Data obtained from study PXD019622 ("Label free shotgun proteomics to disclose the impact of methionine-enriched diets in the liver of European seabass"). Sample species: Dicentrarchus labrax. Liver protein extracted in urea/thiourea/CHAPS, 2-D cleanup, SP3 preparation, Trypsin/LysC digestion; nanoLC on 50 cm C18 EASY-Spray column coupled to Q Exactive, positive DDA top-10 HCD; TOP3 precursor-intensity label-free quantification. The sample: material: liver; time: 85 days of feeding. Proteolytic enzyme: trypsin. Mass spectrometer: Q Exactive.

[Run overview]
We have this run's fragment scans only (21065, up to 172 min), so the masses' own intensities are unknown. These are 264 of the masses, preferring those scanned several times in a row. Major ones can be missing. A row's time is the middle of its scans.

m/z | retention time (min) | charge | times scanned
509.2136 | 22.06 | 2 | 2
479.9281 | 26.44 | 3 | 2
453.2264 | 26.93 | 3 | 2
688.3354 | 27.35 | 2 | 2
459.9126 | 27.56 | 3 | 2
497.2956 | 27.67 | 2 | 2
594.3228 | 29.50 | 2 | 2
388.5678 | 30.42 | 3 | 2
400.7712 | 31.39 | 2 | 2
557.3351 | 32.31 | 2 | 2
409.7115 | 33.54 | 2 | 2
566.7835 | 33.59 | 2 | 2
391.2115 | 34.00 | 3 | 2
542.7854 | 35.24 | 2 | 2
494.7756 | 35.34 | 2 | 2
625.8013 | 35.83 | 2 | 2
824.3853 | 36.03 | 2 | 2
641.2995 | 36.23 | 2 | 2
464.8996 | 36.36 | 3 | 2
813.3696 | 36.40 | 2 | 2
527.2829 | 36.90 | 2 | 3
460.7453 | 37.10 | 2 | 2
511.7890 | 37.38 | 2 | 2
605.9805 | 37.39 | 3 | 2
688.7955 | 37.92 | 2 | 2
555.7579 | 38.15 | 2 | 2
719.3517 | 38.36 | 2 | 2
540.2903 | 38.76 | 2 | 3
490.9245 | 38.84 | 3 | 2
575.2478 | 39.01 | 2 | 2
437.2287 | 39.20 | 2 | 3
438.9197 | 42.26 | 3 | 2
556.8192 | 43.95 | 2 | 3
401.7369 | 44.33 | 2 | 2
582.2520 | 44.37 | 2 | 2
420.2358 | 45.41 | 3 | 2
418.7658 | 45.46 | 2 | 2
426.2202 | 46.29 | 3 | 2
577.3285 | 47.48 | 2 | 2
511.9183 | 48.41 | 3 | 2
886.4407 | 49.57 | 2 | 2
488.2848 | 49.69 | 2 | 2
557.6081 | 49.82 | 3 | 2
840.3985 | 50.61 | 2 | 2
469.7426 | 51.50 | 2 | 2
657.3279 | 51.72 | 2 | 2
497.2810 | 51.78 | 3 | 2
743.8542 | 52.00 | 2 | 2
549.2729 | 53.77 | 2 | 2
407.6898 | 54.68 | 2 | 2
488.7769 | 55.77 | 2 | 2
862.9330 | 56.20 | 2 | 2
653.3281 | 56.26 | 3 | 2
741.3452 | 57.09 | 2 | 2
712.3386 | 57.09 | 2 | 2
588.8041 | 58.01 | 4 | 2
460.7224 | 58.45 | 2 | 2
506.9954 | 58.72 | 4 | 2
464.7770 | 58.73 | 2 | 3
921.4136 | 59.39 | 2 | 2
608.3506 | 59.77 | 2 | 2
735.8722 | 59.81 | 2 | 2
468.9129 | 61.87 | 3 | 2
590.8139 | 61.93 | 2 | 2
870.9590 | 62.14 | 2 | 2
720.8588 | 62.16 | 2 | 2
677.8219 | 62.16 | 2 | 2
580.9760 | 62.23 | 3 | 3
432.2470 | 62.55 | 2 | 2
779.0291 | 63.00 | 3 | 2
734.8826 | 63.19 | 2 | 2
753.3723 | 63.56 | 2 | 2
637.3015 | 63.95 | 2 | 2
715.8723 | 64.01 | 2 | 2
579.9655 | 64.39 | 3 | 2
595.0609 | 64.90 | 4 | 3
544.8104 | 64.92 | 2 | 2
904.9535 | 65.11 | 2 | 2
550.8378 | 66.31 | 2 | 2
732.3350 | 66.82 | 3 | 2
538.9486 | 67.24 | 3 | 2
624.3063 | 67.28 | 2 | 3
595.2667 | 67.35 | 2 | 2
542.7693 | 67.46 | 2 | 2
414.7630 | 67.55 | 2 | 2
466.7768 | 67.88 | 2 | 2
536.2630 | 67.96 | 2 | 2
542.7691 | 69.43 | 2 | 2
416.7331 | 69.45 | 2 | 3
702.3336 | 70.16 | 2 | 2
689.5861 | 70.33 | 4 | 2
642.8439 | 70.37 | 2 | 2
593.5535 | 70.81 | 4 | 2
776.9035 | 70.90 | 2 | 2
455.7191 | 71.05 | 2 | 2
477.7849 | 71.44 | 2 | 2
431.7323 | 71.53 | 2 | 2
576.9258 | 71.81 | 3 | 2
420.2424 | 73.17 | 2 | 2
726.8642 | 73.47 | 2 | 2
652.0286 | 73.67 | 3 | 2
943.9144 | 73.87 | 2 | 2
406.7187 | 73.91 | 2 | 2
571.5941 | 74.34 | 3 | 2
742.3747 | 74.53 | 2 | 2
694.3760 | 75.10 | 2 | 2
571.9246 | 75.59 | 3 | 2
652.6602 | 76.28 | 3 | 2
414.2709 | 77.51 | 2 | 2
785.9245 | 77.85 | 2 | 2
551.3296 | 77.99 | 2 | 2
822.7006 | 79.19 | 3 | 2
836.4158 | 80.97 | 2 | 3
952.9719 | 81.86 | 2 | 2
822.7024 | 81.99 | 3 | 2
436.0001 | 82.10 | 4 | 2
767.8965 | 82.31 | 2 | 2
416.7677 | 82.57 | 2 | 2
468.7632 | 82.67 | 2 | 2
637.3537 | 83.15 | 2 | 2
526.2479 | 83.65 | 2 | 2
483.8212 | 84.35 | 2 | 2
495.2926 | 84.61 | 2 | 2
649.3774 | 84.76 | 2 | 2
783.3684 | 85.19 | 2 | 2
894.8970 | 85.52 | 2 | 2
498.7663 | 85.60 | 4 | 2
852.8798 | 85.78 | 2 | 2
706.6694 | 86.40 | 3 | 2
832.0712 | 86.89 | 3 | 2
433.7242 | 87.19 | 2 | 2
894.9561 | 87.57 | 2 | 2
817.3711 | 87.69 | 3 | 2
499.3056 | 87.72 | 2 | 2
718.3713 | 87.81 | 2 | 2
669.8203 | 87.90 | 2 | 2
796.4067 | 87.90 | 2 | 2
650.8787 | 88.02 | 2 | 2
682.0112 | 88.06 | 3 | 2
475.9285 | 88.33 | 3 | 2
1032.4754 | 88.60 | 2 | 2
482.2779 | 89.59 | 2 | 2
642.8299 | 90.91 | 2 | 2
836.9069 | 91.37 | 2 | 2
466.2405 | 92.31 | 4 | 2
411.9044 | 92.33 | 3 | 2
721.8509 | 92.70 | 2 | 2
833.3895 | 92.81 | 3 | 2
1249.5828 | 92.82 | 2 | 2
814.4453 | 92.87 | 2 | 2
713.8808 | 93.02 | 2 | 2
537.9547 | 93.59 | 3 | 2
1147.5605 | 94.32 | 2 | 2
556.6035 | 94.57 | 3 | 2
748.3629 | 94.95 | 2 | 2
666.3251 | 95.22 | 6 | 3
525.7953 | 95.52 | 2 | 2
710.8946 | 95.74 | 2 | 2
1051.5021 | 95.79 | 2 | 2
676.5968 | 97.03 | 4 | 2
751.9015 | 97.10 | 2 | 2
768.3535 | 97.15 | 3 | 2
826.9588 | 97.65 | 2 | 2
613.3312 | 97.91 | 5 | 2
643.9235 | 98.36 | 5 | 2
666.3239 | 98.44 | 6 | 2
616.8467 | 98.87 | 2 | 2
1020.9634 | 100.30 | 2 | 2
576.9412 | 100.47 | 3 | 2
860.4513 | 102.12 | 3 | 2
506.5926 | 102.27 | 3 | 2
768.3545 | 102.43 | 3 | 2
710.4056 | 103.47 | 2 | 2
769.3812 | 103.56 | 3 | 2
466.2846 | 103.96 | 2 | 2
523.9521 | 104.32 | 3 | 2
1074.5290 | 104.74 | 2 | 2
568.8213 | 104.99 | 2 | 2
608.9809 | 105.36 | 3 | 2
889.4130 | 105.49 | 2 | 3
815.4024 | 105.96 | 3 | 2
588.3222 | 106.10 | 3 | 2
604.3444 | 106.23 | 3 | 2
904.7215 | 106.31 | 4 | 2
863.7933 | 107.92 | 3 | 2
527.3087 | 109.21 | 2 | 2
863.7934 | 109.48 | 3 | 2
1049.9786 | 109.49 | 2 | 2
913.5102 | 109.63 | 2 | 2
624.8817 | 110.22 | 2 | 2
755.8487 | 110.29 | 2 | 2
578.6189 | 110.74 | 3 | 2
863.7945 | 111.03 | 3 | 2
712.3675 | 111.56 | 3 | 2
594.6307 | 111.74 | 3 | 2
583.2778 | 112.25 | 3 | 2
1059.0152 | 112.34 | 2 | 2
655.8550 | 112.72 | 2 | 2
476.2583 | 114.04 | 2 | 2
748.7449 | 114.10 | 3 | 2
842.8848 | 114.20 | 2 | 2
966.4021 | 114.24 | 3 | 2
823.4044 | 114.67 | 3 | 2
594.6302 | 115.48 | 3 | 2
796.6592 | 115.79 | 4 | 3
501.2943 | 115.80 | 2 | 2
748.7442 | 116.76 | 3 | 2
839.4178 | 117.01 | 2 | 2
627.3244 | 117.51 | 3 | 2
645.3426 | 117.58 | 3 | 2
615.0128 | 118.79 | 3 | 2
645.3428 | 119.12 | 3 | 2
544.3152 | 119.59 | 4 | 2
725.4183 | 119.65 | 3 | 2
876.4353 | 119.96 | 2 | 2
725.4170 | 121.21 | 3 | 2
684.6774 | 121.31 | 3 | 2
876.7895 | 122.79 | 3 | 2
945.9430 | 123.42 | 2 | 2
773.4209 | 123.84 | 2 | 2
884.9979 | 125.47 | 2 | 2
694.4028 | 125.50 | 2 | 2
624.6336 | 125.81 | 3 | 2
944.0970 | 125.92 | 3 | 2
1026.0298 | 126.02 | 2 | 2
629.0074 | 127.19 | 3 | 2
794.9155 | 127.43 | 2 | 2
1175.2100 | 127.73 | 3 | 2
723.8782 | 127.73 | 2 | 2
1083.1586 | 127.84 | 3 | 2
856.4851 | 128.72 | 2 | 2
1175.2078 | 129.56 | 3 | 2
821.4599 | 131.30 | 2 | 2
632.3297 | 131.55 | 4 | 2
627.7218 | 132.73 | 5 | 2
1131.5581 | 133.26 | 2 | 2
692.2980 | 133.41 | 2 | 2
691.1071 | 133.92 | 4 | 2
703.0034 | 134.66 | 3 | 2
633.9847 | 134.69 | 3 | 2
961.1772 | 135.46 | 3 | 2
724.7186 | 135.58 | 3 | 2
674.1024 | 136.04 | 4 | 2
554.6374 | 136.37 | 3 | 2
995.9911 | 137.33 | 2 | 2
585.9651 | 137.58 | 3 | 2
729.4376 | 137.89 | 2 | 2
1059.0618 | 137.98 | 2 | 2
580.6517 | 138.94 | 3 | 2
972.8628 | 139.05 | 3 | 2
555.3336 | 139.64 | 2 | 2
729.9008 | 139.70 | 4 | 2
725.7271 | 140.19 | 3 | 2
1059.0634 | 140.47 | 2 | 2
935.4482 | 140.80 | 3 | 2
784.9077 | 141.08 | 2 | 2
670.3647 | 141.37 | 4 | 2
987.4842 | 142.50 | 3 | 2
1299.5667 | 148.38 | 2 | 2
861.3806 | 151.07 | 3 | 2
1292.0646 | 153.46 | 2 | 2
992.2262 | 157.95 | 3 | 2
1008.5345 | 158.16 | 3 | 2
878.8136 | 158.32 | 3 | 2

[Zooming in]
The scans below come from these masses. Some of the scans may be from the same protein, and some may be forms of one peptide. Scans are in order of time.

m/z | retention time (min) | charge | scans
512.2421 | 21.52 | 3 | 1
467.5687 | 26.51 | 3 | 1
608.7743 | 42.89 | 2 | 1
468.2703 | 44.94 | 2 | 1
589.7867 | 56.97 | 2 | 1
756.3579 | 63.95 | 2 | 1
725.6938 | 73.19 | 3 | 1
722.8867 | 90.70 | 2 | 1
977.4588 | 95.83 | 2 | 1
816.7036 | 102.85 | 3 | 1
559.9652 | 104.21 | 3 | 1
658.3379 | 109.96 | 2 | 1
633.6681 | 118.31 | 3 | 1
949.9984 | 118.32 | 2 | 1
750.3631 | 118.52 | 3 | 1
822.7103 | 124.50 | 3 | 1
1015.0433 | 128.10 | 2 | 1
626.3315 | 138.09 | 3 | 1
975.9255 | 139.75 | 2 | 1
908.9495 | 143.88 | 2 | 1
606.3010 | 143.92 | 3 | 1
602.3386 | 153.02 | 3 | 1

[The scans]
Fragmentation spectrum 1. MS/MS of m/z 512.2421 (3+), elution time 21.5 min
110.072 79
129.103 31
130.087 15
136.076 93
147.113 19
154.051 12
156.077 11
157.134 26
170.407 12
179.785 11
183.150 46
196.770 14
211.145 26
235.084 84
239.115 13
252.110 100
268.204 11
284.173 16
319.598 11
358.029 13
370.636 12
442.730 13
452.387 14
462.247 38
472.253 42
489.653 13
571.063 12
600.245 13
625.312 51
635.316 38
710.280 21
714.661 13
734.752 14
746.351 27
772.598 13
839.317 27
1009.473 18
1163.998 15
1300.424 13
Annotated peaks: y1 at 147.113 | y2 at 284.173 | y4 at 472.253 | y5 at 635.316 | b2 at 252.110 | b4 at 462.247 | b5 at 625.312 | y1-H2O at 129.103 | y1-NH3 at 130.087 | y6-NH3 at 746.351 | y8-CH4SO at 1009.473 | b2-NH3 at 235.084 | int PI-CO at 183.150 | int PI at 211.145 | int TH at 239.115 | H immonium at 110.072 | Y immonium at 136.076
Best match: NHPIYM(ox)QYSTHK, probability 0.99

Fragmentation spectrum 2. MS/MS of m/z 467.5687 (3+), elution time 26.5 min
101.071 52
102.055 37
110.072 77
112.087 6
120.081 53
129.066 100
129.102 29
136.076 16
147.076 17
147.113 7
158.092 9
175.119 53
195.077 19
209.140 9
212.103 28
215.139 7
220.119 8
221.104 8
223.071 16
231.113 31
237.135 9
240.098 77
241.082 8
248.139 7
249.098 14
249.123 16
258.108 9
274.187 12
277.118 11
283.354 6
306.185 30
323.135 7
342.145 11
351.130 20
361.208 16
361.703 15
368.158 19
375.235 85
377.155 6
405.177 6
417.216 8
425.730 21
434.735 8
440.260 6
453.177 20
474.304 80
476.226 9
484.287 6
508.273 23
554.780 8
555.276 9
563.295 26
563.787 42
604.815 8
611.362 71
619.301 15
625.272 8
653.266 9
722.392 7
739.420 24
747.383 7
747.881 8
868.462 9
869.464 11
Annotated peaks: y1 at 175.119 | y2 at 274.187 | y3 at 375.235 | y4 at 474.304 | y5 at 611.362 | y5 2+ at 306.185 | y6 at 739.420 | y7 at 868.462 | y7 2+ at 434.735 | y8 2+ at 508.273 | b2 at 258.108 | y1-NH3 at 158.092 | y6-NH3 at 722.392 | y6-H2O 2+ at 361.208 | y6-NH3 2+ at 361.703 | y7-H2O 2+ at 425.730 | y9-H2O 2+ at 563.295 | y9-NH3 2+ at 563.787 | b2-H2O at 240.098 | b2-NH3 at 241.082 | b3-H2O at 368.158 | a1 at 102.055 | int HV-CO at 209.140 | int HV at 237.135 | int FE-CO at 249.123 | int FE at 277.118 | int QFE at 405.177 | Q immonium at 101.071 | H immonium at 110.072 | R-NH3 immonium at 112.087 | F immonium at 120.081
Best match: EQQFEQHVTVR, probability 0.99

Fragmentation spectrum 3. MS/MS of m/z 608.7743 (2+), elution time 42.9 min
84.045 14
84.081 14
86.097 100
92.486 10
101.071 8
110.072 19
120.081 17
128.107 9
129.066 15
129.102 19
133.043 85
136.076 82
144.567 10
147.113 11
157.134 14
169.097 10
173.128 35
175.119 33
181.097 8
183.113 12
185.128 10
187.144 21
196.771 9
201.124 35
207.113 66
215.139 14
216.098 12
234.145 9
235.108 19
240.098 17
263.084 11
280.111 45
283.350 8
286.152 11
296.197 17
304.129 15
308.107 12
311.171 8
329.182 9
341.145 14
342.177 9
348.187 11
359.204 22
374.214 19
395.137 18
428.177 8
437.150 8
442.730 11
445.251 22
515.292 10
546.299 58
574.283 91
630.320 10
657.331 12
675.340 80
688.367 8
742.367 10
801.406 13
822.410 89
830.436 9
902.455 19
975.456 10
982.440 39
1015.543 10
Annotated peaks: y1 at 175.119 | y3 at 374.214 | y4 at 445.251 | y5 at 546.299 | y6 at 675.340 | y7 at 822.410 | y8 at 982.440 | b2 at 235.108 | b3 at 395.137 | y2-NH3 at 286.152 | y6-H2O at 657.331 | a2 at 207.113 | int C(cam)FE at 437.150 | E-H2O immonium at 84.045 | Q immonium at 101.071 | F immonium at 120.081 | C(cam) immonium at 133.043 | Y immonium at 136.076
Best match: AYC(cam)FETAAQR, probability 0.99
Probable second peptide in the scan: VTITNLPENSK, charge 2, m/z 608.33; its peaks: y1 at 147.113 | b2 at 201.124 | y2 at 234.145 | y3 at 348.187 | y5 at 574.283 | y7 at 801.406 | y8 at 902.455 | y9 at 1015.543

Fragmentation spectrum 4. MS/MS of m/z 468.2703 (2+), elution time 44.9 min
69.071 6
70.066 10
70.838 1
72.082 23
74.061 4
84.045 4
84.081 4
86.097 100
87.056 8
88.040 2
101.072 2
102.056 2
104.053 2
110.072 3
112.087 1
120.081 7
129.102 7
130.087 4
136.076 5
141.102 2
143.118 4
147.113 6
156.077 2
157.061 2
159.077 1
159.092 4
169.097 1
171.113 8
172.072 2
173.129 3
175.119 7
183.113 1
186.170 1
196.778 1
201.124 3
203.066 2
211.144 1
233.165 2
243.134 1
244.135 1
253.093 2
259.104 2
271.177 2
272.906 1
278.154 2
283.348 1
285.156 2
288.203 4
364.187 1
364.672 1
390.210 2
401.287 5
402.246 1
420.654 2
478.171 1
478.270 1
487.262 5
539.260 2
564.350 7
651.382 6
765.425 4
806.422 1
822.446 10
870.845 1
Annotated peaks: y1 at 175.119 | y2 at 288.203 | y3 at 401.287 | y4 at 564.350 | y5 at 651.382 | y6 at 765.425 | y7 at 822.446 | b2 at 171.113 | b3 at 285.156 | y2-NH3 at 271.177 | a2 at 143.118 | int GN at 172.072 | int GNS at 259.104 | int SYI at 364.187 | L/I immonium at 86.097 | N immonium at 87.056 | R-NH3 immonium at 112.087 | Y immonium at 136.076
Best match: IGNSYIIR, probability 0.99

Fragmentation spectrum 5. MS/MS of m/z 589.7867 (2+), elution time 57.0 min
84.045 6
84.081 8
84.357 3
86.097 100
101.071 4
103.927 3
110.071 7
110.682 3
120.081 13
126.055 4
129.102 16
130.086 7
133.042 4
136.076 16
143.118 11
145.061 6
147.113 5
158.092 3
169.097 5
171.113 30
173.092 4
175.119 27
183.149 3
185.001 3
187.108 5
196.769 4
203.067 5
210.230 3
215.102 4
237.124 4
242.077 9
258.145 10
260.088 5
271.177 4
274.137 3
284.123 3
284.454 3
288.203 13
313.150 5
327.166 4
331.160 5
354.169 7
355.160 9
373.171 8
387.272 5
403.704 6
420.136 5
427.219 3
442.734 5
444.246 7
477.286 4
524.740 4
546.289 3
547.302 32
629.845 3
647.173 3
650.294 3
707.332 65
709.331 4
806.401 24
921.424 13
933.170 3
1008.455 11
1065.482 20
Annotated peaks: y1 at 175.119 | y2 at 288.203 | y3 at 387.272 | y4 at 547.302 | y5 at 707.332 | y5 2+ at 354.169 | y6 at 806.401 | y6 2+ at 403.704 | y7 at 921.424 | y8 at 1008.455 | y9 at 1065.482 | b2 at 171.113 | b3 at 258.145 | b4 at 373.171 | y1-NH3 at 158.092 | y2-NH3 at 271.177 | b4-H2O at 355.160 | a2 at 143.118 | int GS at 145.061 | int DV-CO at 187.108 | int SD at 203.067 | int DV at 215.102 | int GSD-H2O at 242.077 | int GSD at 260.088 | int VC(cam)C(cam) at 420.136 | L/I immonium at 86.097 | C(cam) immonium at 133.042
Best match: LGSDVC(cam)C(cam)VLR, probability 0.99

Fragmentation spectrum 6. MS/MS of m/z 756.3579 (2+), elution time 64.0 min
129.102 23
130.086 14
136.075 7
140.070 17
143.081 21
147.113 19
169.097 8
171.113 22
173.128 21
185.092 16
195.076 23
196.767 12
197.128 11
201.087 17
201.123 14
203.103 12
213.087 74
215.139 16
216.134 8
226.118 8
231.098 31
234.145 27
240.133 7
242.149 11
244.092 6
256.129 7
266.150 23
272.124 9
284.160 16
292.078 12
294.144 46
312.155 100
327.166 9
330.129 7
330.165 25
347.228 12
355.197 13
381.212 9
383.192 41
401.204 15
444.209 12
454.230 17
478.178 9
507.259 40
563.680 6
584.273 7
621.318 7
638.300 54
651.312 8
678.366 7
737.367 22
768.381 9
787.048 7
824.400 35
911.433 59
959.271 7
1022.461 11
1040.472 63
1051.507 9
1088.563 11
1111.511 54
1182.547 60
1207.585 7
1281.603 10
Annotated peaks: y1 at 147.113 | y2 at 234.145 | y3 at 347.228 | y4 at 507.259 | y5 at 638.300 | y6 at 737.367 | y7 at 824.400 | y8 at 911.433 | y9 at 1040.472 | y10 at 1111.511 | y11 at 1182.547 | b2 at 231.098 | b3 at 330.165 | b4 at 401.204 | y1-H2O at 129.102 | y1-NH3 at 130.086 | y2-H2O at 216.134 | y9-H2O at 1022.461 | b2-H2O at 213.087 | b3-H2O at 312.155 | b4-H2O at 383.192 | b5-H2O at 454.230 | a2 at 203.103 | int AA at 143.081 | int VA at 171.113 | int TV-CO at 173.128 | int AE at 201.087 | int TV at 201.123 | int VAA at 242.149 | int AAE at 272.124 | int MC(cam) at 292.078 | int SVMC(cam) at 478.178
Best match: ETVAAESSVMC(cam)LSK, probability 0.99

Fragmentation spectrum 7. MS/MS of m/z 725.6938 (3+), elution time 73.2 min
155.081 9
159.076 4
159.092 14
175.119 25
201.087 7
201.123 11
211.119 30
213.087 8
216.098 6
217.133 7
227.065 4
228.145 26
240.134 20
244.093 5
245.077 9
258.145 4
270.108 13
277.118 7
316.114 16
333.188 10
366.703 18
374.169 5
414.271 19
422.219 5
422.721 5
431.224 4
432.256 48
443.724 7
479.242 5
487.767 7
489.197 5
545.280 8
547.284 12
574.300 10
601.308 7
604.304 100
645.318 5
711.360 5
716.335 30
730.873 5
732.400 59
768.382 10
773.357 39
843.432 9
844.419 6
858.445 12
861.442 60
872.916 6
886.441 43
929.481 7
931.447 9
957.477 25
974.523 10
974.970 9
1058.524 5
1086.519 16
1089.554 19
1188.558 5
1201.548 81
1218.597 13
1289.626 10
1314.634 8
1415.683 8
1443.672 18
Annotated peaks: y1 at 175.119 | y3 at 333.188 | y4 at 432.256 | y5 at 547.284 | y6 at 604.304 | y7 at 732.400 | y7 2+ at 366.703 | y8 at 861.442 | y8 2+ at 431.224 | y9 at 974.523 | y9 2+ at 487.767 | y10 at 1089.554 | y10 2+ at 545.280 | y11 at 1218.597 | y12 at 1289.626 | y12 2+ at 645.318 | b2 at 228.145 | b5 at 601.308 | b6 at 716.335 | b7 at 773.357 | b8 at 886.441 | b8 2+ at 443.724 | b9 at 957.477 | b9 2+ at 479.242 | b10 at 1086.519 | b11 at 1201.548 | b12 at 1314.634 | b13 at 1443.672 | y8-H2O at 843.432 | y8-NH3 at 844.419 | y8-H2O 2+ at 422.219 | b2-NH3 at 211.119 | a8 at 858.445 | a9 at 929.481 | a10 at 1058.524 | a13 at 1415.683 | int SA at 159.076 | int AE at 201.087 | int ED-H2O at 227.065 | int EK-H2O at 240.134 | int ED at 245.077 | int EK at 258.145 | int FE at 277.118 | int AED at 316.114 | int PFE at 374.169 | int PFED at 489.197 | y8-H2O 2+ isotope at 422.721
Best match: ARPFEDGLAEDIEKGDVSAR, probability 0.99

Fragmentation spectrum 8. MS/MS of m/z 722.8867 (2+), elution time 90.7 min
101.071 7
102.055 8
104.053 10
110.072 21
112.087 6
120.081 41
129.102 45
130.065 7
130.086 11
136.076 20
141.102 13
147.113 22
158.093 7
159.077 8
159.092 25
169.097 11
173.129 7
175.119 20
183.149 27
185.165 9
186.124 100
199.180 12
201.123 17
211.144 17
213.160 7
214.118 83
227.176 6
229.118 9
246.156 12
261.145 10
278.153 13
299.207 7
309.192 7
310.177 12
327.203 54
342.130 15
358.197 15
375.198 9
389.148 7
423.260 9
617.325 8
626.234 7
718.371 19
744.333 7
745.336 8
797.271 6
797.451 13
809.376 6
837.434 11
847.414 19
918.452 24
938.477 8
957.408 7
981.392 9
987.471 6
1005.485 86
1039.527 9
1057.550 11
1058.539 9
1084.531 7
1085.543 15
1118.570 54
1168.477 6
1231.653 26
Annotated peaks: y1 at 175.119 | y2 at 246.156 | y3 at 375.198 | y5 at 617.325 | y6 at 718.371 | y7 at 847.414 | y8 at 918.452 | y9 at 1005.485 | y10 at 1118.570 | y11 at 1231.653 | b2 at 214.118 | b3 at 327.203 | y1-NH3 at 158.093 | y9-H2O at 987.471 | b3-H2O at 309.192 | b3-NH3 at 310.177 | b4-NH3 at 423.260 | a2 at 186.124 | a3 at 299.207 | int SA at 159.077 | int LS-CO at 173.129 | int VL-CO at 185.165 | int LL-CO at 199.180 | int LS at 201.123 | int VL at 213.160 | int LL at 227.176 | E immonium at 102.055 | R-NH3 immonium at 112.087
Best match: NVLLSAETLEEAR, probability 0.99

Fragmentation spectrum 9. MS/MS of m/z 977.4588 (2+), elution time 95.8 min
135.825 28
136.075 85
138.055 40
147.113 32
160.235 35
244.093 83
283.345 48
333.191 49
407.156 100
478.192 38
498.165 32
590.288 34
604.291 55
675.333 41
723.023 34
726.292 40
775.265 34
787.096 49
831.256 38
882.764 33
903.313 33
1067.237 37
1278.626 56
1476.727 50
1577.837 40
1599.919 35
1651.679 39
Annotated peaks: y1 at 147.113 | y2 at 333.191 | y4 at 590.288 | y12 at 1476.727 | b2 at 244.093 | b3 at 407.156 | b4 at 478.192 | Y immonium at 136.075
Best match: NEYAAQLQNFNAEQWK, probability 0.90

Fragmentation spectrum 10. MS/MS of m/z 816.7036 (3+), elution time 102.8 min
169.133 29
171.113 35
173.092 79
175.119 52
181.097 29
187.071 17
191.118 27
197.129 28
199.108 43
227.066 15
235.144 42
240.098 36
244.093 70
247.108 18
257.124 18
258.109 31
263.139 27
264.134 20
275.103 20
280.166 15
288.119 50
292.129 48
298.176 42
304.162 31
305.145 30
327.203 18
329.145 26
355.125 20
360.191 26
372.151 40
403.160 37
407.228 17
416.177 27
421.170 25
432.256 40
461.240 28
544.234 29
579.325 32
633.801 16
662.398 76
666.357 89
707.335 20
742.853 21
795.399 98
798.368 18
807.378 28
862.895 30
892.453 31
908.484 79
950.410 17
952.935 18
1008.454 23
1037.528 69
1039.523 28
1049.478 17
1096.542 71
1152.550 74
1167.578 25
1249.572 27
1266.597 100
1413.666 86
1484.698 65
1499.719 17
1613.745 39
Annotated peaks: y1 at 175.119 | y2 at 304.162 | y3 at 432.256 | y4 at 579.325 | y5 at 666.357 | y6 at 795.399 | y7 at 908.484 | y8 at 1037.528 | y9 at 1152.550 | y10 at 1266.597 | y10 2+ at 633.801 | y11 at 1413.666 | y11 2+ at 707.335 | y12 at 1484.698 | y12 2+ at 742.853 | y13 at 1613.745 | y13 2+ at 807.378 | y15 2+ at 952.935 | b2 at 173.092 | b3 at 288.119 | b4 at 416.177 | b5 at 544.234 | y10-NH3 at 1249.572 | y13-H2O 2+ at 798.368 | y14-NH3 2+ at 862.895 | y16-NH3 2+ at 1008.454 | int AD at 187.071 | int QE-H2O at 240.098 | int DQ at 244.093 | int QQ at 257.124 | int QE at 258.109 | int QY-CO at 264.134 | int QY at 292.129 | int QEA at 329.145 | int DQQ at 372.151 | int YQE-H2O at 403.160 | int YQE at 421.170
Best match: TADQQYQEAFNDELESFKER, probability 0.99

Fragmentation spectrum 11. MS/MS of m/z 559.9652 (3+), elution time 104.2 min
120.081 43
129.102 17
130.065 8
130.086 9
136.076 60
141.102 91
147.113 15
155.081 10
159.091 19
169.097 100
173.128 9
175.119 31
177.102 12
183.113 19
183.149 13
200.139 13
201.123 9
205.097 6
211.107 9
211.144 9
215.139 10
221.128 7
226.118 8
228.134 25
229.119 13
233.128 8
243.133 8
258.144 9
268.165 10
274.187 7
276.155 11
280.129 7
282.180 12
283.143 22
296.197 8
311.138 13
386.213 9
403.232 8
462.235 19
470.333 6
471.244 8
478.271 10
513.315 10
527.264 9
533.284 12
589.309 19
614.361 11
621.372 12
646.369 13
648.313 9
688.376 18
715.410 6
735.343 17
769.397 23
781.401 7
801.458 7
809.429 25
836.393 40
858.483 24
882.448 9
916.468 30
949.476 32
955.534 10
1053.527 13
Annotated peaks: y1 at 175.119 | y6 at 769.397 | y7 at 916.468 | y8 at 1053.527 | y8 2+ at 527.264 | b2 at 228.134 | b2-NH3 at 211.107 | a2 at 200.139 | F immonium at 120.081 | Y immonium at 136.076
Best match: LNIVNAHFGFNLYR, probability 0.90
Probable second peptide in the scan: YPGLVWIDR, charge 2, m/z 559.80; its peaks: y3 at 403.232 | y4 at 589.309 | y5 at 688.376 | y6 at 801.458 | y7 at 858.483 | y8 at 955.534

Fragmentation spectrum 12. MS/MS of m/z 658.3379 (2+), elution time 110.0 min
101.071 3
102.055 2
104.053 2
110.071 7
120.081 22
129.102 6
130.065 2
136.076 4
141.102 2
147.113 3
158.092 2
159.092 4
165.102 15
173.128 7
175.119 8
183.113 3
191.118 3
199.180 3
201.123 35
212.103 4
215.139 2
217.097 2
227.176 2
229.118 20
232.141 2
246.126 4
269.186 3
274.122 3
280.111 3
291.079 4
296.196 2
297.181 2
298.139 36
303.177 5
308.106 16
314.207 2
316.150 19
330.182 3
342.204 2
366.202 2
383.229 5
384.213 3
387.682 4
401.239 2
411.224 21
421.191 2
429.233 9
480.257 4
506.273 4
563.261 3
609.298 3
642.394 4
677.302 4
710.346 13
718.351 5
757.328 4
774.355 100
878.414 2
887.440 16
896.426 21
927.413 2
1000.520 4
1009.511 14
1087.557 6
Annotated peaks: y1 at 175.119 | y2 at 232.141 | y3 at 303.177 | y5 at 563.261 | y6 at 677.302 | y7 at 774.355 | y7 2+ at 387.682 | y8 at 887.440 | y9 at 1000.520 | y10 at 1087.557 | b2 at 229.118 | b3 at 316.150 | b4 at 429.233 | y1-NH3 at 158.092 | y7-NH3 at 757.328 | b3-H2O at 298.139 | b4-H2O at 411.224 | a2 at 201.123 | a4 at 401.239 | int LL-CO at 199.180 | int PN at 212.103 | int LL at 227.176 | int LSL-H2O at 296.196 | int LSL at 314.207 | E immonium at 102.055 | M immonium at 104.053
Best match: DLSLLPNMEAGR, probability 0.99
Probable second peptide in the scan: FC(cam)IWTESAFR, charge 2, m/z 658.81; its peaks: b2 at 308.106 | b3 at 421.191 | y4 at 480.257 | y5 at 609.298 | y6 at 710.346 | y7 at 896.426 | y8 at 1009.511

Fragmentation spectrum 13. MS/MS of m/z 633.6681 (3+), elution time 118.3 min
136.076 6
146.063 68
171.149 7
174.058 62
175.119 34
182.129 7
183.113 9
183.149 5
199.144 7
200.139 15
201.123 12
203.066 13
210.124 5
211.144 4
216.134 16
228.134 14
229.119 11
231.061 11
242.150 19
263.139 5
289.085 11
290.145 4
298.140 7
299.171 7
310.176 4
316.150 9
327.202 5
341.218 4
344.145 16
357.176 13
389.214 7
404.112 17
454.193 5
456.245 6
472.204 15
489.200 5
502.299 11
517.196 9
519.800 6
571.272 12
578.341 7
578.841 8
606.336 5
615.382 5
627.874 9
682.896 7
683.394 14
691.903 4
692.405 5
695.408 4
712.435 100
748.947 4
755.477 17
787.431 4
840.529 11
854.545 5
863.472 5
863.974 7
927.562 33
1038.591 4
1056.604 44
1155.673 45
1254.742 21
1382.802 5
Annotated peaks: y1 at 175.119 | y2 at 290.145 | y3 at 389.214 | y4 at 502.299 | y5 at 615.382 | y6 at 712.435 | y7 at 840.529 | y8 at 927.562 | y9 at 1056.604 | y10 at 1155.673 | y10 2+ at 578.341 | y11 at 1254.742 | y11 2+ at 627.874 | y12 at 1382.802 | y12 2+ at 691.903 | y15 2+ at 863.472 | b1 at 174.058 | b2 at 289.085 | b3 at 404.112 | b4 at 517.196 | y6-NH3 at 695.408 | y9-H2O at 1038.591 | y9-H2O 2+ at 519.800 | y12-H2O 2+ at 682.896 | y12-NH3 2+ at 683.394 | a1 at 146.063 | a4 at 489.200 | int VV-CO at 171.149 | int PL-CO at 183.149 | int VV at 199.144 | int QV-CO at 200.139 | int DI-CO at 201.123 | int DD-CO at 203.066 | int PL at 211.144 | int SK at 216.134 | int QV at 228.134 | int DI at 229.119 | int DD at 231.061 | int IQ at 242.150 | int VES-H2O at 298.140 | int VES at 316.150 | int QVV at 327.202 | int IQV at 341.218 | int DDI at 344.145 | int DIQ at 357.176 | int DIQV at 456.245 | int DDIQ at 472.204 | y10 2+ isotope at 578.841 | y12 2+ isotope at 692.405 | y15 2+ isotope at 863.974
Best match: (ac)-MDDIQVVESKPLLVDR, probability 0.99

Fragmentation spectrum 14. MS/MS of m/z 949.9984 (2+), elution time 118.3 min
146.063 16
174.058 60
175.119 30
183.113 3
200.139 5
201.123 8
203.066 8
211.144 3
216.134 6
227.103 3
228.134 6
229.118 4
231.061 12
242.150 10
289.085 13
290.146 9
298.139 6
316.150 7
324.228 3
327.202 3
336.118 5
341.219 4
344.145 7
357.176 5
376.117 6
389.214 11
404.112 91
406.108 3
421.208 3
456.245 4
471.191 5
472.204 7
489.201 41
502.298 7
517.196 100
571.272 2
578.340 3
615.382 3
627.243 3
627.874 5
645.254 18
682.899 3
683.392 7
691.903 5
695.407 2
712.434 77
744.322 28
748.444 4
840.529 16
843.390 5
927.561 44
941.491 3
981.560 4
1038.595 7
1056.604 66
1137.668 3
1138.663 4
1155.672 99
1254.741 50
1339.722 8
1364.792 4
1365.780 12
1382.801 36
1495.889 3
Same neutral mass as scan 13, in a different charge state and at about the same time. Shared peaks include scan 13's y8, y9, y10, y10 2+, y11, y11 2+, y12 and y12 2+.
Annotated peaks: y1 at 175.119 | y2 at 290.146 | y3 at 389.214 | y4 at 502.298 | y5 at 615.382 | y6 at 712.434 | y7 at 840.529 | y8 at 927.561 | y9 at 1056.604 | y10 at 1155.672 | y10 2+ at 578.340 | y11 at 1254.741 | y11 2+ at 627.874 | y12 at 1382.801 | y12 2+ at 691.903 | y13 at 1495.889 | y13 2+ at 748.444 | b1 at 174.058 | b2 at 289.085 | b3 at 404.112 | b4 at 517.196 | b5 at 645.254 | b6 at 744.322 | b7 at 843.390 | y6-NH3 at 695.407 | y9-H2O at 1038.595 | y10-H2O at 1137.668 | y12-H2O at 1364.792 | y12-NH3 at 1365.780 | y12-H2O 2+ at 682.899 | y12-NH3 2+ at 683.392 | b5-H2O at 627.243 | a1 at 146.063 | a3 at 376.117 | a4 at 489.201 | prec-NH3 2+ at 941.491 | int QV-CO at 200.139 | int DI-CO at 201.123 | int DD-CO at 203.066 | int PL at 211.144 | int SK at 216.134 | int QV at 228.134 | int DI at 229.118 | int DD at 231.061 | int IQ at 242.150 | int VES-H2O at 298.139 | int VES at 316.150 | int PLL at 324.228 | int QVV at 327.202 | int IQV at 341.219 | int DDI at 344.145 | int DIQ at 357.176 | int DIQV at 456.245 | int DDIQ at 472.204
Best match: (ac)-MDDIQVVESKPLLVDR, probability 0.99

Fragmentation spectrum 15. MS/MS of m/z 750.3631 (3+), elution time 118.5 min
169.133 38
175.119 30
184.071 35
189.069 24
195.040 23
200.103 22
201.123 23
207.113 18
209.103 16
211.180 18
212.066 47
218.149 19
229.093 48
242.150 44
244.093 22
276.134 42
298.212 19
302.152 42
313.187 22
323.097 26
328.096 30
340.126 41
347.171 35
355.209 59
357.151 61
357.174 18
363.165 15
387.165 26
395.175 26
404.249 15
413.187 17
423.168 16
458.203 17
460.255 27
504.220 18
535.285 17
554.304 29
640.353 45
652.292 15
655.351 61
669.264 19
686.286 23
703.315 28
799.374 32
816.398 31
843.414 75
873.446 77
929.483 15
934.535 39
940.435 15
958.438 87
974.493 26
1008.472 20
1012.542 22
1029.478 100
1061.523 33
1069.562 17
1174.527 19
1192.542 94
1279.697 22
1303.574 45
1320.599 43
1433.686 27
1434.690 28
Annotated peaks: y2 at 218.149 | y3 at 355.209 | y5 at 554.304 | y6 at 655.351 | y8 at 843.414 | y9 at 958.438 | y10 at 1029.478 | y11 at 1192.542 | y12 at 1320.599 | y13 at 1433.686 | b2 at 229.093 | b3 at 357.151 | b4 at 504.220 | b6 at 703.315 | b7 at 816.398 | b8 at 929.483 | y2-NH3 at 201.123 | y9-H2O at 940.435 | y11-H2O at 1174.527 | y12-NH3 at 1303.574 | y12-NH3 2+ at 652.292 | b2-NH3 at 212.066 | b3-NH3 at 340.126 | b6-NH3 at 686.286 | b7-NH3 at 799.374 | int GM at 189.069 | int QA at 200.103 | int HA at 209.103 | int IQ at 242.150 | int ADG at 244.093 | int QF at 276.134 | int ALI at 298.212 | int QAL at 313.187 | int FQA at 347.171 | int QYA at 363.165 | int FQAL at 460.255 | y13 isotope at 1434.690
Best match: NNQFQALIQYADGMTAQHAK, probability 0.99

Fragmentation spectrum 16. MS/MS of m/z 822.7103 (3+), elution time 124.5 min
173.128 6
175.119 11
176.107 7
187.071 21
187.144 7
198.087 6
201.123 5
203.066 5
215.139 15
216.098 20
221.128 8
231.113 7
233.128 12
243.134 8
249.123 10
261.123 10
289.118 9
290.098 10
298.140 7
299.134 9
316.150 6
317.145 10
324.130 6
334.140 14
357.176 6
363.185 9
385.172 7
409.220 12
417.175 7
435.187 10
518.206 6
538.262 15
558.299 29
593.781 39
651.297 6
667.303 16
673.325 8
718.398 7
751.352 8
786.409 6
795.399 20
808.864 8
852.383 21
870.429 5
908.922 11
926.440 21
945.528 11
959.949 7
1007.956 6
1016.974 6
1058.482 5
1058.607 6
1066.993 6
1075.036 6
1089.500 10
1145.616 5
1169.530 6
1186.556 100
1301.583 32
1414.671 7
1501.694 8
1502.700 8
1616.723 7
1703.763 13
Annotated peaks: y1 at 175.119 | y3 at 409.220 | y4 at 538.262 | y5 at 667.303 | y6 at 795.399 | y7 at 926.440 | y8 at 1089.500 | y9 at 1186.556 | y9 2+ at 593.781 | y10 at 1301.583 | y10 2+ at 651.297 | y11 at 1414.671 | y12 at 1501.694 | y12 2+ at 751.352 | y13 at 1616.723 | y13 2+ at 808.864 | y14 at 1703.763 | y14 2+ at 852.383 | y15 2+ at 908.922 | y18 2+ at 1066.993 | b2 at 187.071 | b3 at 334.140 | b4 at 435.187 | y4-NH3 2+ at 261.123 | y9-NH3 at 1169.530 | y17-NH3 2+ at 1007.956 | y18-NH3 2+ at 1058.482 | b4-H2O at 417.175 | int LS-CO at 173.128 | int TL-CO at 187.144 | int TN-H2O at 198.087 | int LS at 201.123 | int SD at 203.066 | int TL at 215.139 | int TN at 216.098 | int FT-CO at 221.128 | int FT-H2O at 231.113 | int FT at 249.123 | int SDS at 290.098 | int LSD-H2O at 298.140 | int TNT-H2O at 299.134 | int LSD at 316.150 | int TNT at 317.145 | y12 isotope at 1502.700
Best match: DAFTNTLSDSIDPYMKEESFR, probability 0.99

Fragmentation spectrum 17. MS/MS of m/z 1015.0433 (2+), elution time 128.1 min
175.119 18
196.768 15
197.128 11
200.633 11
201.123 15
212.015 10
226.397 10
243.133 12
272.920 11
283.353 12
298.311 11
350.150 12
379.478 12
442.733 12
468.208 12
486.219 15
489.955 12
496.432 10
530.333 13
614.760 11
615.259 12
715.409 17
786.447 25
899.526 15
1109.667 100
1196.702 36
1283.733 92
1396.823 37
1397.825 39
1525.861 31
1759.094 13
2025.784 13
Annotated peaks: y1 at 175.119 | y4 at 530.333 | y6 at 715.409 | y7 at 786.447 | y8 at 899.526 | y10 at 1109.667 | y11 at 1196.702 | y12 at 1283.733 | y13 at 1396.823 | y14 at 1525.861 | b5-H2O at 486.219 | b6-H2O at 615.259 | int SL at 201.123 | int LE at 243.133 | y13 isotope at 1397.825
Best match: ESSSLEISSPLLAGQILER, probability 0.99

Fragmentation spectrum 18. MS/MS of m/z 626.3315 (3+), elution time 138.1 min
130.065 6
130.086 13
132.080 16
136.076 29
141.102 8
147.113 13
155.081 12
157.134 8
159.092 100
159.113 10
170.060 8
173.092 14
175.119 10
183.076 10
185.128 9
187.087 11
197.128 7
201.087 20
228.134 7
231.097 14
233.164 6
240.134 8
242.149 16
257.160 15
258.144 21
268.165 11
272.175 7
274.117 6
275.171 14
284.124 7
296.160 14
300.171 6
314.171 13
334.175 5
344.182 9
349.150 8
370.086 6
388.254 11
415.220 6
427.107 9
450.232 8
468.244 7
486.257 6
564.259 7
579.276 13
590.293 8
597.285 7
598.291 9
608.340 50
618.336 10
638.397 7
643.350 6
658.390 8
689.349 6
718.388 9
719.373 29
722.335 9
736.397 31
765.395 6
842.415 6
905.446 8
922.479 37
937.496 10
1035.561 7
Annotated peaks: nothing assigned
Best match: not identified

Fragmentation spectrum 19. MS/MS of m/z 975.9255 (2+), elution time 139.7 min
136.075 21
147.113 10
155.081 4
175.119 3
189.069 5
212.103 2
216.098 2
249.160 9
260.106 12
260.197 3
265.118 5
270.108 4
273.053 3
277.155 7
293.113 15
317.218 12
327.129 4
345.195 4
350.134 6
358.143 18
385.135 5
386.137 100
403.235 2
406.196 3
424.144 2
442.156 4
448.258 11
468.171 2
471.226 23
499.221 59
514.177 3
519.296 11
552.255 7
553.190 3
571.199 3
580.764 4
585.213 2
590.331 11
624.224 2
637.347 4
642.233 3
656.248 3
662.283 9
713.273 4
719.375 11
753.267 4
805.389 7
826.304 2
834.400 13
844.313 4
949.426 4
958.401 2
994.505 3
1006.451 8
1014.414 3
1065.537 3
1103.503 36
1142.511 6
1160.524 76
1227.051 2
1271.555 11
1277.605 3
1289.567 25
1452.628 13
Annotated peaks: y1 at 147.113 | y2 at 260.197 | y3 at 317.218 | y4 at 448.258 | y5 at 519.296 | y6 at 590.331 | y7 at 719.375 | y8 at 834.400 | y9 at 949.426 | y10 at 1006.451 | y11 at 1103.503 | y11 2+ at 552.255 | y12 at 1160.524 | y12 2+ at 580.764 | y13 at 1289.567 | y14 at 1452.628 | b2 at 273.053 | b3 at 386.137 | b4 at 499.221 | b5 at 662.283 | y12-H2O at 1142.511 | y13-H2O at 1271.555 | a3 at 358.143 | a4 at 471.226 | int GP at 155.081 | int MG at 189.069 | int GPG at 212.103 | int LY-CO at 249.160 | int AMG at 260.106 | int YE-CO at 265.118 | int PGD at 270.108 | int LY at 277.155 | int YE at 293.113 | int GPGD at 327.129 | int YEG at 350.134 | int PGDD at 385.135 | int LYE at 406.196 | int PGDDE at 514.177 | int PGDDEA at 585.213 | Y immonium at 136.075
Best match: C(pyrocam)ELLYEGPGDDEAAMGIK, probability 0.75

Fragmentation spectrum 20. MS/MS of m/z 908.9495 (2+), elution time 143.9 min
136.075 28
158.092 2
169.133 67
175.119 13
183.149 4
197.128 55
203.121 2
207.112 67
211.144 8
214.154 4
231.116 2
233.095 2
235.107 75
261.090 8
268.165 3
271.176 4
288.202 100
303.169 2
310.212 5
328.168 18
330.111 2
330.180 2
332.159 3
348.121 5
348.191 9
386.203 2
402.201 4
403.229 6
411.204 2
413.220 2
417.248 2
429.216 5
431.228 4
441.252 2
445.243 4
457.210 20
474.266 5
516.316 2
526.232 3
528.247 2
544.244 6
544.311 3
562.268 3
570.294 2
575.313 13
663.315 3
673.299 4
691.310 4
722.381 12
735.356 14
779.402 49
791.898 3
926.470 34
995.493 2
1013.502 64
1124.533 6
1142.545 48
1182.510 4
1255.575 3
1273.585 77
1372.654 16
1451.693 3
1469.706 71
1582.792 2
Annotated peaks: y1 at 175.119 | y2 at 288.202 | y3 at 403.229 | y4 at 474.266 | y5 at 575.313 | y6 at 722.381 | y7 at 779.402 | y8 at 926.470 | y9 at 1013.502 | y10 at 1142.545 | y11 at 1273.585 | y12 at 1372.654 | y13 at 1469.706 | y13 2+ at 735.356 | y14 at 1582.792 | y14 2+ at 791.898 | b2 at 235.107 | b3 at 348.191 | b4 at 445.243 | b5 at 544.311 | y1-NH3 at 158.092 | y2-NH3 at 271.176 | y3-NH3 at 386.203 | y9-H2O at 995.493 | y10-H2O at 1124.533 | y11-H2O at 1255.575 | y13-H2O at 1451.693 | b3-H2O at 330.180 | a2 at 207.112 | a4 at 417.248 | a5 at 516.316 | int PV-CO at 169.133 | int LP-CO at 183.149 | int PV at 197.128 | int VM-CO at 203.121 | int LP at 211.144 | int VM at 231.116 | int ME-CO at 233.095 | int ME at 261.090 | int LPV at 310.212 | int PVM at 328.168 | int MES-H2O at 330.111 | int MES at 348.121 | int LPVM at 441.252 | int PVME at 457.210 | int PVMES at 544.244 | int PVMESF at 691.310 | Y immonium at 136.075
Best match: AYLPVMESFGFTADLR, probability 0.99

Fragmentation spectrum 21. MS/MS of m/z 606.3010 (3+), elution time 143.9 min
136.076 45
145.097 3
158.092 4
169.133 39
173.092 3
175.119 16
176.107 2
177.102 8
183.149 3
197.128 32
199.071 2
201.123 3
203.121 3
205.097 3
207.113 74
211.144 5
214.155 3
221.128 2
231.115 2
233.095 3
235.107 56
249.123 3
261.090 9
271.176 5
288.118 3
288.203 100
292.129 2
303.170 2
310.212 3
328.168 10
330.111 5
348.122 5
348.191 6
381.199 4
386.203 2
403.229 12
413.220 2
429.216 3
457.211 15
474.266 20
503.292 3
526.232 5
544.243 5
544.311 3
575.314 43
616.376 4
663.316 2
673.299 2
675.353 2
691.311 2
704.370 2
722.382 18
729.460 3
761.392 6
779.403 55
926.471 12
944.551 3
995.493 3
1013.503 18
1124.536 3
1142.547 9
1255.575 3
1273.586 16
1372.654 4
Same neutral mass as scan 20, at another charge and at about the same time. The peaks in common include that scan's y5, y6, y7, y8, y9, y10, y11 and y12.
Annotated peaks: y1 at 175.119 | y2 at 288.203 | y3 at 403.229 | y4 at 474.266 | y5 at 575.314 | y6 at 722.382 | y7 at 779.403 | y8 at 926.471 | y9 at 1013.503 | y10 at 1142.547 | y11 at 1273.586 | y12 at 1372.654 | b2 at 235.107 | b3 at 348.191 | b5 at 544.311 | b6 at 675.353 | y1-NH3 at 158.092 | y2-NH3 at 271.176 | y3-NH3 at 386.203 | y6-H2O at 704.370 | y7-H2O at 761.392 | y7-H2O 2+ at 381.199 | y9-H2O at 995.493 | y10-H2O at 1124.536 | y11-H2O at 1255.575 | a2 at 207.113 | int TA-CO at 145.097 | int PV-CO at 169.133 | int TA at 173.092 | int FG-CO at 177.102 | int LP-CO at 183.149 | int PV at 197.128 | int VM-CO at 203.121 | int FG at 205.097 | int LP at 211.144 | int FT-CO at 221.128 | int VM at 231.115 | int ME-CO at 233.095 | int FT at 249.123 | int ME at 261.090 | int TAD at 288.118 | int SFG at 292.129 | int LPV at 310.212 | int PVM at 328.168 | int MES-H2O at 330.111 | int MES at 348.122 | int PVME at 457.211 | int PVMES at 544.243 | int PVMESF at 691.311 | Y immonium at 136.076
Best match: AYLPVMESFGFTADLR, probability 0.99

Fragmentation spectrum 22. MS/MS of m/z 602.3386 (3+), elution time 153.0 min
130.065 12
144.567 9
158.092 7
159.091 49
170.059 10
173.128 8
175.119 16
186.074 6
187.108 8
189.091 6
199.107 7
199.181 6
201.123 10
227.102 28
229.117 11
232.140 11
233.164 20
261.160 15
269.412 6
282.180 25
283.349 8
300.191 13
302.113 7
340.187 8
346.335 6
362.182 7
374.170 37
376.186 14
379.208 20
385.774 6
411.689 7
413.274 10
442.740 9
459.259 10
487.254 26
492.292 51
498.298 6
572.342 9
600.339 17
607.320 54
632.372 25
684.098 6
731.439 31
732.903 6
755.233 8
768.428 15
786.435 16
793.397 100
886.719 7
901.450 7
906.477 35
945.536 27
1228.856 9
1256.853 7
Annotated peaks: y1 at 175.119 | y2 at 232.140 | y3 at 379.208 | y4 at 492.292 | y5 at 607.320 | y6 at 793.397 | y7 at 906.477 | b2 at 201.123 | b3 at 300.191 | b4 at 413.274 | b7 at 786.435 | y1-NH3 at 158.092 | y3-NH3 at 362.182 | b3-H2O at 282.180 | b7-H2O at 768.428 | a2 at 173.128 | int SV at 187.108 | int PE-CO at 199.107 | int PE at 227.102 | int DL at 229.117 | int FL-CO at 233.164 | int FL at 261.160 | int WD at 302.113 | int LPE at 340.187 | int PEF at 374.170 | int DLF at 376.186 | int LPEF at 487.254 | int PEFLI at 600.339 | W immonium at 159.091
Best match: LSVLPEFLIWDLFGR, probability 0.99

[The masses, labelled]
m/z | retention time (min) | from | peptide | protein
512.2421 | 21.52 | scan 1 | NHPIYM(ox)QYSTHK | ptbp1a
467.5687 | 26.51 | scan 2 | EQQFEQHVTVR | Vesicle-fusing ATPase (A0A8C4I641)
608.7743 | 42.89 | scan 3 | AYC(cam)FETAAQR | pofut1
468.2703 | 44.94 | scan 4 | IGNSYIIR | FAM82B
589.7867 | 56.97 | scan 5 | LGSDVC(cam)C(cam)VLR | pmvk
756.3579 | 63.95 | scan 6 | ETVAAESSVMC(cam)LSK | Elongation factor 2 (A0A8C4GKB0)
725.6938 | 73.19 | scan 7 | ARPFEDGLAEDIEKGDVSAR | Elongation factor 2 (A0A8C4GKB0)
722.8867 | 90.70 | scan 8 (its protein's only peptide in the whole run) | NVLLSAETLEEAR | sfxn3 (rests on one peptide)
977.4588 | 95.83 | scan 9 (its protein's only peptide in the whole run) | NEYAAQLQNFNAEQWK | Transducer of Cdc42-dependent actin assembly protein 1 (A0A8P4KSH7) (rests on one peptide)
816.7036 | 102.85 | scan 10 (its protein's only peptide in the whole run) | TADQQYQEAFNDELESFKER | Hsp90 co-chaperone Cdc37 (A0A8C4HT40) (rests on one peptide)
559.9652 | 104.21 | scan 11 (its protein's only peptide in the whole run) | LNIVNAHFGFNLYR | serpind1 (rests on one peptide)
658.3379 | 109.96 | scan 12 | DLSLLPNMEAGR | FAM82B
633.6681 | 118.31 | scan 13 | (ac)-MDDIQVVESKPLLVDR | ndrg1a
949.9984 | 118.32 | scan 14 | (ac)-MDDIQVVESKPLLVDR | ndrg1a
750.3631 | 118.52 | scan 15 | NNQFQALIQYADGMTAQHAK | ptbp1a
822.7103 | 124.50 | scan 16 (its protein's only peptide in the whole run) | DAFTNTLSDSIDPYMKEESFR | Tetraspanin (A0A8P4K7R1) (rests on one peptide)
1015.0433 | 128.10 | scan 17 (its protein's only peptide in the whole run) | ESSSLEISSPLLAGQILER | Conserved oligomeric Golgi complex subunit 2 (A0A8P4G6A3) (rests on one peptide)
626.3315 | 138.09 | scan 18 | not assigned | -
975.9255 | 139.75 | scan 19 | C(pyrocam)ELLYEGPGDDEAAMGIK (uncertain) | Elongation factor 2 (A0A8C4GKB0), if the peptide is right
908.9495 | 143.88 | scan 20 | AYLPVMESFGFTADLR | Elongation factor 2 (A0A8C4GKB0)
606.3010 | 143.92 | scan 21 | AYLPVMESFGFTADLR | Elongation factor 2 (A0A8C4GKB0)
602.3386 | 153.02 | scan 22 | LSVLPEFLIWDLFGR | lipf

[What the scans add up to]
- Scans 1 and 15: 2 peptides of Polypyrimidine tract binding protein 1a (ptbp1a, A0A8C4GDF7). These scans cover residues 136-147 and 232-251 of its 578 residues.
- Scans 4 and 12: 2 peptides of Regulator of microtubule dynamics protein 1 (FAM82B, E6ZI84). These scans cover residues 128-139 and 185-192 of its 312 residues.
- Scans 6, 7, 20 and 21: 3 peptides of Elongation factor 2 (LOC127349691, A0A8C4GKB0). These scans cover residues 587-600, 612-631 and 792-807 of its 864 residues. Scan 19 may belong here too.